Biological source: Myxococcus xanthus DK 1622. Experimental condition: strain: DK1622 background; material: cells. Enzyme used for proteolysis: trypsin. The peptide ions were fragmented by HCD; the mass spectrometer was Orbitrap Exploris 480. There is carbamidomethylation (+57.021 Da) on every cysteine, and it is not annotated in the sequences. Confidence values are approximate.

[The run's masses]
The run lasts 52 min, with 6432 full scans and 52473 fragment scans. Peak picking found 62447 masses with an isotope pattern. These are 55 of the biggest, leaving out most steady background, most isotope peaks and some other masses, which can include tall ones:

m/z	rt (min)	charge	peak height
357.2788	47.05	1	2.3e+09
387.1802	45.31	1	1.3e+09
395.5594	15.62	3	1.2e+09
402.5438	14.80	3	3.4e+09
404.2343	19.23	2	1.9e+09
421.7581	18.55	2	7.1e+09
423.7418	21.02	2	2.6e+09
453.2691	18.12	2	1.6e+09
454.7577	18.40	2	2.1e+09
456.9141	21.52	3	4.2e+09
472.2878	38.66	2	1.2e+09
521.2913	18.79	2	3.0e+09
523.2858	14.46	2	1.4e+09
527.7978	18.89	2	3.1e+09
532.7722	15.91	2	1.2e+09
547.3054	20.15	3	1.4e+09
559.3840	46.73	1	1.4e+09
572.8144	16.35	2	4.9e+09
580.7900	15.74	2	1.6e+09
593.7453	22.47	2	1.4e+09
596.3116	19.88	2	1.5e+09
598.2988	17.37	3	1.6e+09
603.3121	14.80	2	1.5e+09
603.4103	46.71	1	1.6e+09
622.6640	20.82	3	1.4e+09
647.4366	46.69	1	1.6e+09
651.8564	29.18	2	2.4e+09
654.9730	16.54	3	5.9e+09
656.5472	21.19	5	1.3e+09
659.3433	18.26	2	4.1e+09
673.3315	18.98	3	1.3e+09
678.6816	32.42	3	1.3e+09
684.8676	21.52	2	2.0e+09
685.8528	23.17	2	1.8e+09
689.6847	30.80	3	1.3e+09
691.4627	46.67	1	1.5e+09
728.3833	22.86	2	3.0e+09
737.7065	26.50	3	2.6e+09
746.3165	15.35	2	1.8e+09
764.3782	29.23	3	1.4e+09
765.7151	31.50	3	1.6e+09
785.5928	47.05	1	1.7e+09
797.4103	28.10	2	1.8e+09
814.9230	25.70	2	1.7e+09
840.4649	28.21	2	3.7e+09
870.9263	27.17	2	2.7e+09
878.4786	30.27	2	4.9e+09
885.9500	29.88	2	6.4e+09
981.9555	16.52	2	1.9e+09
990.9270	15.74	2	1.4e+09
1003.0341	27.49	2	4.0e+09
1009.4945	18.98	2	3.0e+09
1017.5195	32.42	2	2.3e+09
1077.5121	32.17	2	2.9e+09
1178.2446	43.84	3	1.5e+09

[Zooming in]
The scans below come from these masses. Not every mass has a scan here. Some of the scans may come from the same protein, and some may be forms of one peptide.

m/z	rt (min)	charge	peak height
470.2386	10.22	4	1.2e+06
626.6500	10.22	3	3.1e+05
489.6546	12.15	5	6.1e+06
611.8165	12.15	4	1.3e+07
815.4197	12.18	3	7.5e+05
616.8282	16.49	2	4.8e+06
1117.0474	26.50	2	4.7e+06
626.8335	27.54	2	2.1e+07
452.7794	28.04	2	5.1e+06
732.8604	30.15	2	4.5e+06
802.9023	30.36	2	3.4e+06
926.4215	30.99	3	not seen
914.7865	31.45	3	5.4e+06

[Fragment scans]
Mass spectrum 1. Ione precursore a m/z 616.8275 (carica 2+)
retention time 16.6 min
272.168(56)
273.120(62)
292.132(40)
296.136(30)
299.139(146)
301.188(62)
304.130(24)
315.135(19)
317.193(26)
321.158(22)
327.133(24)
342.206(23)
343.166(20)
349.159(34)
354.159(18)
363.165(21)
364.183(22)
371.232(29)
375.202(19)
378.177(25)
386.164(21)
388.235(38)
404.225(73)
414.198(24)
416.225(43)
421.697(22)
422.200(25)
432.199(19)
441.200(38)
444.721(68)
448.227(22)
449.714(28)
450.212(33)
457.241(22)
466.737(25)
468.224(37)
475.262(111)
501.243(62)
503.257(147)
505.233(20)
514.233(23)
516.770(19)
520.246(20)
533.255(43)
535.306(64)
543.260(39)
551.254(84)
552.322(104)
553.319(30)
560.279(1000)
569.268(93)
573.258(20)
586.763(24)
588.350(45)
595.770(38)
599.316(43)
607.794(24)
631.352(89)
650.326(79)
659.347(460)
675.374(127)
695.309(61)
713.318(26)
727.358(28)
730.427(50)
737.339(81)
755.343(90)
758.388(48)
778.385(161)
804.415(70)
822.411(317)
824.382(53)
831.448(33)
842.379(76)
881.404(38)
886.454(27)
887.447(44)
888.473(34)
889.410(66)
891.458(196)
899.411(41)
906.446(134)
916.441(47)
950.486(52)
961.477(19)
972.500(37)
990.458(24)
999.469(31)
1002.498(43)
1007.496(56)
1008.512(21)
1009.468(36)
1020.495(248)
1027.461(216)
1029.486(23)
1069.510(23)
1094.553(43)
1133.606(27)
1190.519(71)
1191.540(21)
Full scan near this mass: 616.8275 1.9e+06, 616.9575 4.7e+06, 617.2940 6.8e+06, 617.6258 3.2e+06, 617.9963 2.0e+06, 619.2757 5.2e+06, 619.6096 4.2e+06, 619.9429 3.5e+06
Ranked matches:
* VLESESIAGATR: fairly confident, 90%
Source protein: Enoyl-CoA hydratase/isomerase family protein (MXAN_2034, Q1DAR0)
Explained peaks: 342.206 b3, 404.225 y4, 475.262 y5, 588.350 y6, 675.374 y7, 758.388 b7, 804.415 y8, 886.454 b9, 891.458 y9, 1002.498 y10-H2O, 1020.495 y10

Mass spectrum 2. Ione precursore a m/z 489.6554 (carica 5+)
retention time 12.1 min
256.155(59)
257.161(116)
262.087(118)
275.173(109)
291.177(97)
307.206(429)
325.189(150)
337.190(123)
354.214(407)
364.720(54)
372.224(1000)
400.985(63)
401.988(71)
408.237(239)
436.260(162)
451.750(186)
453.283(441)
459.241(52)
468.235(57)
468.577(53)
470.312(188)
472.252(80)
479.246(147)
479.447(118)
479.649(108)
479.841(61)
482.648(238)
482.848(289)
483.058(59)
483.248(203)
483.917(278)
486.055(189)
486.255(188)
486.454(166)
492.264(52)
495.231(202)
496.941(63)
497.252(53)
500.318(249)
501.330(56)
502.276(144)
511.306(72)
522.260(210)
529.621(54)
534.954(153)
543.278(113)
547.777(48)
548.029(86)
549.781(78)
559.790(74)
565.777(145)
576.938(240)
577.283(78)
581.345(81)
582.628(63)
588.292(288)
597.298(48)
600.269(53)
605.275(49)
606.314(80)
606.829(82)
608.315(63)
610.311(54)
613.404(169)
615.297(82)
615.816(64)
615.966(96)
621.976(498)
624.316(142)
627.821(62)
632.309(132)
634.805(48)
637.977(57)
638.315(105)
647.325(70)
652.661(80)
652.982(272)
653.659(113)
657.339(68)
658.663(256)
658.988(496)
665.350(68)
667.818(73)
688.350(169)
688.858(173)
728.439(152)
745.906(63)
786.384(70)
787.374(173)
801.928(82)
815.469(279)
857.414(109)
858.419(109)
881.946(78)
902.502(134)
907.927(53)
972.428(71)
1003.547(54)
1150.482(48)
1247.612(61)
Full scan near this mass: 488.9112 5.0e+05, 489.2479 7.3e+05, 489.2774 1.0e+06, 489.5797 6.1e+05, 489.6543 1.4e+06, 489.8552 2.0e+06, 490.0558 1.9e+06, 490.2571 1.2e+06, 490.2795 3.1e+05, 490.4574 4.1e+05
Ranked matches:
* KQPVQTCNLKEDTSSDIKPGAK: confident, 99%
Source protein: GAF domain-containing protein (MXAN_3134, Q1D7N6)
Explained peaks: 257.161 b2, 262.087 internal TC, 275.173 y3, 291.177 b5++, 307.206 y6++, 325.189 internal QPV, 337.190 b3-NH3, 354.214 b3, 364.720 y7++, 372.224 y4, 408.237 y8++, 436.260 b4-NH3, 451.750 y9++, 453.283 b4, 459.241 y13+++, 486.055 p-H2O^5, 486.255 p-NH3^5, 486.454 p-NH3^5 M+1, 496.941 y14+++, 500.318 y5, 502.276 y10++, 534.954 y15+++, 559.790 y11++, 581.345 b5, 588.292 y16+++, 613.404 y6, 615.297 y12-H2O++, 621.976 y17+++, 624.316 y12++, 665.350 b6-NH3, 688.350 y13++, 688.858 y13++ M+1, 728.439 y7, 801.928 y15++, 815.469 y8, 881.946 y16++, 902.502 y9, 907.927 b16-NH3++, 1003.547 y10, 1247.612 y12

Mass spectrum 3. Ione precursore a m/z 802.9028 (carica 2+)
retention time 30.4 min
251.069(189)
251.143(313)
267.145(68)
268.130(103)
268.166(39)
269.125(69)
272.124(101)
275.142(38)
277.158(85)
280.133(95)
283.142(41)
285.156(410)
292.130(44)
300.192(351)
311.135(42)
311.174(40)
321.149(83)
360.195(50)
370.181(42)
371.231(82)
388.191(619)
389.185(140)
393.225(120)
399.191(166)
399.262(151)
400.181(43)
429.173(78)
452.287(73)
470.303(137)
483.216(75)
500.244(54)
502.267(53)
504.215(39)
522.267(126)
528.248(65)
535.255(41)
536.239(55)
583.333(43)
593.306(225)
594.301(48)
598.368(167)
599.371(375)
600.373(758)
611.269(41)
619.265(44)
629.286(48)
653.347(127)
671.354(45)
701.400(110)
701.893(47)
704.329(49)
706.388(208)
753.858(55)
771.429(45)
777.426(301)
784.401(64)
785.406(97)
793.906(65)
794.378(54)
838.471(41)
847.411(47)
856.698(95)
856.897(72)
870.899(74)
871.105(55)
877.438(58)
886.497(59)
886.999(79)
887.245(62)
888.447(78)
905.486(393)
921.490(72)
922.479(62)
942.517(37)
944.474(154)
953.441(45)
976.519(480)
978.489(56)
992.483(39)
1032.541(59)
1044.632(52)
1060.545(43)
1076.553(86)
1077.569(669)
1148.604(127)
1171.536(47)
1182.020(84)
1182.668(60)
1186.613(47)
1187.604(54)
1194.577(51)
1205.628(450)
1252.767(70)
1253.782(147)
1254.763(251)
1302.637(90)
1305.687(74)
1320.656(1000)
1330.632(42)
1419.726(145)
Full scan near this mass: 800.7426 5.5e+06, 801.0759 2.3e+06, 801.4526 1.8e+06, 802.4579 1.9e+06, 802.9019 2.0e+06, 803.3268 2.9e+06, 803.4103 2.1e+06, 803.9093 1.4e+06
Ranked matches:
* NAVDGATAQALAEAFR: confident, 99%
Source protein: Enoyl-CoA hydratase/isomerase family protein (MXAN_2034, Q1DAR0)
Explained peaks: 267.145 b3-H2O, 268.130 b3-NH3, 272.124 internal VDG, 285.156 b3, 393.225 y3, 400.181 b4, 522.267 y4, 593.306 y5, 629.286 b7, 706.388 y6, 777.426 y7, 793.906 p-H2O++, 905.486 y8, 976.519 y9, 1060.545 y10-NH3, 1077.569 y10, 1148.604 y11, 1194.577 b13-H2O, 1205.628 y12, 1302.637 y13-H2O, 1320.656 y13, 1419.726 y14

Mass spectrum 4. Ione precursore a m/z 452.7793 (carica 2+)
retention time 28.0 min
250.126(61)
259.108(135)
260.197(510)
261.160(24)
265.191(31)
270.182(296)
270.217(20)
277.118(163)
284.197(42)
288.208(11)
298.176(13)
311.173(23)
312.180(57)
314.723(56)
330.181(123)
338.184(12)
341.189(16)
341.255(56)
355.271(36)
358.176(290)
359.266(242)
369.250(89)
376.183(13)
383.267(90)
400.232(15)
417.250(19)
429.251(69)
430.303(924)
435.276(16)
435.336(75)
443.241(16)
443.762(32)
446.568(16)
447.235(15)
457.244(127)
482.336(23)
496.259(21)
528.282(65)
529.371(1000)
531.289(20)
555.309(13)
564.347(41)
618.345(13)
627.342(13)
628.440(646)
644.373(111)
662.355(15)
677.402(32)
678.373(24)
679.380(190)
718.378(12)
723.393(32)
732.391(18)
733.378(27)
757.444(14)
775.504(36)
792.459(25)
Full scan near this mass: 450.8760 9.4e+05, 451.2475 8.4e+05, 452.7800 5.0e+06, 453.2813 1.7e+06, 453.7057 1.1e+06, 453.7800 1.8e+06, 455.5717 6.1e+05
Ranked matches:
* EFVVAVLK: confident, 99%
Source protein: ATP-dependent Clp protease adapter protein ClpS (clpS, Q1CZL3)
Explained peaks: 259.108 b2-H2O, 260.197 y2, 265.191 y5++, 270.182 internal VVA, 277.118 b2, 284.197 internal AVL, 314.723 y6++, 341.255 y3-H2O, 358.176 b3-H2O, 359.266 y3, 369.250 internal VVAV, 376.183 b3, 383.267 internal VAVL, 417.250 internal FVVA, 430.303 y4, 457.244 b4-H2O, 528.282 b5-H2O, 529.371 y5, 628.440 y6, 775.504 y7

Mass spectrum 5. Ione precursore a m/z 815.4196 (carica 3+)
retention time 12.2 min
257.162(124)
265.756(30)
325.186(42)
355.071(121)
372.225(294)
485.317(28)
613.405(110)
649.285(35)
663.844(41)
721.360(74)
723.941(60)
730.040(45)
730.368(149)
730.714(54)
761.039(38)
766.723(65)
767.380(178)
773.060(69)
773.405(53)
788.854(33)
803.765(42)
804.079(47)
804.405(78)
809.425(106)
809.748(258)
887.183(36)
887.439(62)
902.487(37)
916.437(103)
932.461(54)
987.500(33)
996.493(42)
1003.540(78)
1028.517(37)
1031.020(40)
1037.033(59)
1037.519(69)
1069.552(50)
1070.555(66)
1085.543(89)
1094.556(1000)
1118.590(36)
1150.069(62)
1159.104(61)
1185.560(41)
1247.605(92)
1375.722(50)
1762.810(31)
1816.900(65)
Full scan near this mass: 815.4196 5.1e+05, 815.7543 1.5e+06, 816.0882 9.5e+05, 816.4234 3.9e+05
Same neutral mass as scan 2, in a different charge state and at about the same time. The peaks in common include that scan's b2, y4, y6, y9, y10 and y12.
Ranked matches:
* KQPVQTCNLKEDTSSDIKPGAK: confident, 99%
Source protein: GAF domain-containing protein (MXAN_3134, Q1D7N6)
Explained peaks: 257.162 b2, 325.186 internal QPV, 372.225 y4, 613.405 y6, 663.844 b11++, 721.360 b12++, 730.040 y20+++, 809.425 p-H2O+++, 809.748 p-NH3+++, 902.487 y9, 916.437 b16++, 932.461 y17++, 987.500 y18-H2O++, 996.493 y18++, 1003.540 y10, 1028.517 b18-NH3++, 1037.033 b18++, 1037.519 y19-NH3++, 1069.552 b9, 1070.555 b9 M+1, 1085.543 b19++, 1094.556 y20++, 1118.590 y11, 1150.069 y21-NH3++, 1247.605 y12, 1375.722 y13

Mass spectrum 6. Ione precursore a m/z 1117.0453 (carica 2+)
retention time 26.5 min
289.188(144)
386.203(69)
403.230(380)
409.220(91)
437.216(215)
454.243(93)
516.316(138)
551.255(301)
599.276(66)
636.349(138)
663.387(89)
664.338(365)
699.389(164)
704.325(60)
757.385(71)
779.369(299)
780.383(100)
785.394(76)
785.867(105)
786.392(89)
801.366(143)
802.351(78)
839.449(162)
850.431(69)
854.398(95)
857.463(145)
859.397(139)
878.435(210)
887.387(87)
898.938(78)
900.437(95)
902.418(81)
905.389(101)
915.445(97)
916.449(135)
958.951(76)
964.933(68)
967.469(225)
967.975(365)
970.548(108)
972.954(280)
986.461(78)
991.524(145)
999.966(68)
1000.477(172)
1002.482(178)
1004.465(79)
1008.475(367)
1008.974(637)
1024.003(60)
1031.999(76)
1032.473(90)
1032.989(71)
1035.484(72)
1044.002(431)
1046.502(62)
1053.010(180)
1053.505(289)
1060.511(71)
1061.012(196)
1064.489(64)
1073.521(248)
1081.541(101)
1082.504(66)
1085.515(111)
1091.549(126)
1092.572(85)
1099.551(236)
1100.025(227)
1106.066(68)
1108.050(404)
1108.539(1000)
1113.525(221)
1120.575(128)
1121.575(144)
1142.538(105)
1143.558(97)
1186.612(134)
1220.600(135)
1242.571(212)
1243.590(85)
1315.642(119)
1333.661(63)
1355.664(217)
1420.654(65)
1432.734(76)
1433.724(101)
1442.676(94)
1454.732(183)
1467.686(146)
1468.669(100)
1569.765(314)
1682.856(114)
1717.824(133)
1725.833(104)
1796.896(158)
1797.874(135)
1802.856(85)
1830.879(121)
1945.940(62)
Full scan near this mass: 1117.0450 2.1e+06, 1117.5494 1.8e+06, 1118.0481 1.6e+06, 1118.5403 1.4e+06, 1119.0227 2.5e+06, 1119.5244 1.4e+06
Ranked matches: no peptide assigned

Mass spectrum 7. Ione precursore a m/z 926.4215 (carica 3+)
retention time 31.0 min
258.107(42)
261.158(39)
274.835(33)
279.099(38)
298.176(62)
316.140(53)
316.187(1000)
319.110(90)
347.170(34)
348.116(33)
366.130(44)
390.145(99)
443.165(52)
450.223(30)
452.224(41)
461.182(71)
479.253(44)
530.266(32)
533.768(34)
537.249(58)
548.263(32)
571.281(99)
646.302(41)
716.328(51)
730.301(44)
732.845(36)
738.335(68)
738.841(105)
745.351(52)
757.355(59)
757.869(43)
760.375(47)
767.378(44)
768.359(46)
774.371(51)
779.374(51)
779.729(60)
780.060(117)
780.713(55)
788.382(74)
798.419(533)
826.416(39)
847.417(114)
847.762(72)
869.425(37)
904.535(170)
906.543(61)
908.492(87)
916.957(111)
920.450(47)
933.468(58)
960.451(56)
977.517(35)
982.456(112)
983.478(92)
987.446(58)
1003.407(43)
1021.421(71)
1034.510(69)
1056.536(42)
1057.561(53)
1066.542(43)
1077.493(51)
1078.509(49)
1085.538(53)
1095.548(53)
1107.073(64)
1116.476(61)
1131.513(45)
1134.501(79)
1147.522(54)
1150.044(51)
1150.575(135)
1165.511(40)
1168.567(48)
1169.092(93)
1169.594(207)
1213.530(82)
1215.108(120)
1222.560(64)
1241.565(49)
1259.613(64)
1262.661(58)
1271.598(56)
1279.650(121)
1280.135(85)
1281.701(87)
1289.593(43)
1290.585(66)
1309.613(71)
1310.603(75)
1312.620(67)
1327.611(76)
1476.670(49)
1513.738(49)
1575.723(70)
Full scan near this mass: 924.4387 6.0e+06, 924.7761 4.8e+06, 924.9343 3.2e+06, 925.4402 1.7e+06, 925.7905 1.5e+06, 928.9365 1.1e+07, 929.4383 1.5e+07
Ranked matches: no reliable match

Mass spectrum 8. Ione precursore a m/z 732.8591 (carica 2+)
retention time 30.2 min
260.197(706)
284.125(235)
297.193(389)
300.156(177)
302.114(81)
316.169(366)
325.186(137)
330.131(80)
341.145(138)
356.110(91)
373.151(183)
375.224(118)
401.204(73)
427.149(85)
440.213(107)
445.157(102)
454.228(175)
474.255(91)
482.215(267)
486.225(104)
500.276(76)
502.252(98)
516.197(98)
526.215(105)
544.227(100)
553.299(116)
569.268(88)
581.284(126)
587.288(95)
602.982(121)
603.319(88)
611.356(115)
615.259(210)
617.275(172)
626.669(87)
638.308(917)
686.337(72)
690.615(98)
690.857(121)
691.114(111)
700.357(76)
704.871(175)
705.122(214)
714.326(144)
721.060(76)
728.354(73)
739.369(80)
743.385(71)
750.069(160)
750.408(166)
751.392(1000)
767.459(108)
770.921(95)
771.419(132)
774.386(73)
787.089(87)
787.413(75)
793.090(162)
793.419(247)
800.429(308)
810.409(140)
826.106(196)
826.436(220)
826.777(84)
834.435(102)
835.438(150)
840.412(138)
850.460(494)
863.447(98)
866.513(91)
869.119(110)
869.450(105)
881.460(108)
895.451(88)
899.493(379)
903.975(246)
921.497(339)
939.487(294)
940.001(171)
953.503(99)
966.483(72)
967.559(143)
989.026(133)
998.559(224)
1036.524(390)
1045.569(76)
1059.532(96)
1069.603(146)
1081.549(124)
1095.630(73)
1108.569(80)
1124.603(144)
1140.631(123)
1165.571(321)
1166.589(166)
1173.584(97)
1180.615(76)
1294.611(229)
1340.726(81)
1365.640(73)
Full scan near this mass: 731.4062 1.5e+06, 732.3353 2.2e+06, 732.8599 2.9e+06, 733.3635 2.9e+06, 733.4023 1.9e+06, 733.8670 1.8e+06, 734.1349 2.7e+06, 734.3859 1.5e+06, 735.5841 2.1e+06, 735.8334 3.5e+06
Ranked matches:
* VAEEDAVLGVFCR: confident, 99%
Source protein: Enoyl-CoA hydratase/isomerase family protein (MXAN_2034, Q1DAR0)
Explained peaks: 300.156 b3, 330.131 internal AEE, 445.157 internal AEED, 482.215 y3, 526.215 b5-H2O, 544.227 b5, 581.284 y4, 615.259 b6, 638.308 y5, 686.337 a7, 714.326 b7, 751.392 y6, 850.460 y7, 921.497 y8, 1036.524 y9, 1165.571 y10, 1294.611 y11, 1365.640 y12

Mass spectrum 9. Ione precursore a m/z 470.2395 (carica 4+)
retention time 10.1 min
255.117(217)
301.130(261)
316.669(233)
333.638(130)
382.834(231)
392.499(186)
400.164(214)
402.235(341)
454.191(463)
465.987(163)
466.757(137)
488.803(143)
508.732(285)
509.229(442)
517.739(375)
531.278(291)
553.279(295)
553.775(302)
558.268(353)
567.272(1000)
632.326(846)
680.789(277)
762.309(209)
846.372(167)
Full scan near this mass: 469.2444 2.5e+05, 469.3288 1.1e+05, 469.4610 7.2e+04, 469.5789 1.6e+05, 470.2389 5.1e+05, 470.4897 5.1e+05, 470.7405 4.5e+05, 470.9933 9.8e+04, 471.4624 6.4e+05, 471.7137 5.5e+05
Ranked matches:
* AQKHEHDTSVITESAPK: fairly confident, 90%
Source protein: ATP-dependent Clp protease adapter protein ClpS (clpS, Q1CZL3)
Explained peaks: 316.669 y6++, 402.235 y4, 465.987 p-NH3++++, 508.732 b9-H2O++, 509.229 b9-NH3++, 517.739 b9++, 531.278 y5, 558.268 b10-H2O++, 567.272 b10++, 632.326 y6

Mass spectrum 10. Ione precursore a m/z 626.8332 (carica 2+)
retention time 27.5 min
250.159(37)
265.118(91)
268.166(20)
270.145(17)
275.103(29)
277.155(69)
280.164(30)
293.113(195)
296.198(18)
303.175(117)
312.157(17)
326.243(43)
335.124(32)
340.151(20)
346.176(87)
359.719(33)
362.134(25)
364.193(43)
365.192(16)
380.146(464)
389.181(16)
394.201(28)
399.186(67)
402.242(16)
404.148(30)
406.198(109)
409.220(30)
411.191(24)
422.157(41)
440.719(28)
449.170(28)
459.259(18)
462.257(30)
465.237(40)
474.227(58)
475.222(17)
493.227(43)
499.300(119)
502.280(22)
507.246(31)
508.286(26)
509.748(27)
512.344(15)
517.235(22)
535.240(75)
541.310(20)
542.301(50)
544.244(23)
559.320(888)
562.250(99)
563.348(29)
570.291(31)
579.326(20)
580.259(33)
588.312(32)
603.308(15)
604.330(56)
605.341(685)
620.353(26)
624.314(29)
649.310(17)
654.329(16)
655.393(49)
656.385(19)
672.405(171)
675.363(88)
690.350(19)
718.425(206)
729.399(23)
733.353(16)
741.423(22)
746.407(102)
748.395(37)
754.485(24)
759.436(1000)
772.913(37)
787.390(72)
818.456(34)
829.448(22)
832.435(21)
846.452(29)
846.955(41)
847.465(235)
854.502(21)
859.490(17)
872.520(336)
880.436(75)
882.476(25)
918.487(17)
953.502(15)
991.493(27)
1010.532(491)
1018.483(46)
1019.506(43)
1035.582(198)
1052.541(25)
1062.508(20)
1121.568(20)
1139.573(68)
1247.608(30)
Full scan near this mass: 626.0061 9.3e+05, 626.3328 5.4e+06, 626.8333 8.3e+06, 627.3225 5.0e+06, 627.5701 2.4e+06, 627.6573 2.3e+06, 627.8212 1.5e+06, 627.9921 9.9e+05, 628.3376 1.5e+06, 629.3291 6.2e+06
Ranked matches:
* LEYELPVAYR: confident, 99%
Source protein: PilZ domain-containing protein (MXAN_3788, Q1D5V3)
Explained peaks: 268.166 internal PVA, 303.175 y5++, 359.719 y6++, 404.148 internal EYE-H2O, 406.198 b3, 409.220 y3, 422.157 internal EYE, 507.246 a4, 508.286 y4, 517.235 b4-H2O, 535.240 b4, 570.291 y9++, 588.312 y5-NH3, 605.341 y5, 718.425 y6, 847.465 y7, 1010.532 y8, 1121.568 y9-H2O, 1139.573 y9

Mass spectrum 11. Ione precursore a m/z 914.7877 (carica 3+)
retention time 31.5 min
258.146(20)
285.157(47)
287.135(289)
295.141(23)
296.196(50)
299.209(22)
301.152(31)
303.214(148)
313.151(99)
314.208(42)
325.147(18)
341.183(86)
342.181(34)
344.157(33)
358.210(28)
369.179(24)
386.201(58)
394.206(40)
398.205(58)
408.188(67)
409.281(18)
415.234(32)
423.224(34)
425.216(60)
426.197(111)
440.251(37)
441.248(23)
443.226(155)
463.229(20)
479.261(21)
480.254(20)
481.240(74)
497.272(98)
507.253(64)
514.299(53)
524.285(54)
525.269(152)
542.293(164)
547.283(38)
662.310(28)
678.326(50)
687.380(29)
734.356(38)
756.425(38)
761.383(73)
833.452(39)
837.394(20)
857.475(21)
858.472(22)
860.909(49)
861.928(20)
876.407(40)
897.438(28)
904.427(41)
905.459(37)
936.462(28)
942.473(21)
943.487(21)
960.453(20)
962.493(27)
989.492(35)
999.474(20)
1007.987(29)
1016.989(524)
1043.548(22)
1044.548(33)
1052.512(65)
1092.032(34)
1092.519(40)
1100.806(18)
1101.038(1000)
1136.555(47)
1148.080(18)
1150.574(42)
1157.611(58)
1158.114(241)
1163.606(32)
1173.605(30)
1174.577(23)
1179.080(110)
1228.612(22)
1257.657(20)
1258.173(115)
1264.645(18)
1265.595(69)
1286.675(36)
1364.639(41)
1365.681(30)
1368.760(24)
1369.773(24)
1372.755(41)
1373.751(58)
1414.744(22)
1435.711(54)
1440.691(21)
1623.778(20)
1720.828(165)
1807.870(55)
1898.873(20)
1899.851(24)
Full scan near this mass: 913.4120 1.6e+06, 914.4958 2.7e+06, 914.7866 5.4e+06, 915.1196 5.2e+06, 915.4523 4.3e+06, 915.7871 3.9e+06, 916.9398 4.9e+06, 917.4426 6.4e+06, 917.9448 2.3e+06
Ranked matches:
* TNAVGVPAPQSPGMAVEFLDVDEDKR: confident, 99%
Source protein: PilZ domain-containing protein (MXAN_3788, Q1D5V3)
Explained peaks: 285.157 internal NAV, 287.135 b3, 295.141 internal PQS-H2O, 303.214 y2, 313.151 internal PQS, 342.181 internal NAVG, 358.210 a4, 369.179 b4-NH3, 386.201 b4, 394.206 internal PAPQ, 415.234 a5, 425.216 b5-H2O, 426.197 b5-NH3, 443.226 b5, 481.240 internal PAPQS, 514.299 a6, 524.285 b6-H2O, 525.269 b6-NH3, 542.293 b6, 547.283 y4, 662.310 y5, 761.383 y6, 860.909 y15++, 876.407 y7, 904.427 y16++, 989.492 y8, 1007.987 y18-H2O++, 1016.989 y18++, 1052.512 y19++, 1092.032 y20-H2O++, 1092.519 y20-NH3++, 1101.038 y20++, 1136.555 y9, 1150.574 y21++, 1179.080 y22++, 1228.612 y23++, 1265.595 y10, 1435.711 y12, 1623.778 y14, 1720.828 y15, 1807.870 y16
Looks chimeric with: SVNIQLEWTPNPSTLK/2 at m/z 913.99, with 301.152 b3, 756.425 y7, 857.475 y8, 1043.548 y9

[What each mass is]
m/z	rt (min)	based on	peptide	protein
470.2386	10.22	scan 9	AQKHEHDTSVITESAPK	clpS
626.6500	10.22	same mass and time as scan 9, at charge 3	AQKHEHDTSVITESAPK	clpS
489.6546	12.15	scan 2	KQPVQTCNLKEDTSSDIKPGAK	GAF domain-containing protein (Q1D7N6)
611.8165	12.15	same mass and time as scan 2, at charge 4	KQPVQTCNLKEDTSSDIKPGAK	GAF domain-containing protein (Q1D7N6)
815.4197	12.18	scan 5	KQPVQTCNLKEDTSSDIKPGAK	GAF domain-containing protein (Q1D7N6)
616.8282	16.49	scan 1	VLESESIAGATR	Enoyl-CoA hydratase/isomerase family protein (Q1DAR0)
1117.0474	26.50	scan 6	unknown	-
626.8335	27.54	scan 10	LEYELPVAYR	PilZ domain-containing protein (Q1D5V3)
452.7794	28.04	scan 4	EFVVAVLK	clpS
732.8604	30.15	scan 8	VAEEDAVLGVFCR	Enoyl-CoA hydratase/isomerase family protein (Q1DAR0)
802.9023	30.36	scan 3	NAVDGATAQALAEAFR	Enoyl-CoA hydratase/isomerase family protein (Q1DAR0)
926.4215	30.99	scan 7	unknown	-
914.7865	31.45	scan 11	TNAVGVPAPQSPGMAVEFLDVDEDKR	PilZ domain-containing protein (Q1D5V3)

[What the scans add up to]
- Scans 1, 3 and 8: 3 peptides of Enoyl-CoA hydratase/isomerase family protein (MXAN_2034, Q1DAR0). These scans cover residues 23-38, 117-129 and 230-241 of its 253 residues.
- Scans 4 and 9: 2 peptides of ATP-dependent Clp protease adapter protein ClpS (clpS, Q1CZL3). These scans cover residues 2-18 and 40-47 of its 107 residues.
- Scans 10 and 11: 2 peptides of PilZ domain-containing protein (MXAN_3788, Q1D5V3). These scans cover residues 27-36 and 90-115 of its 132 residues.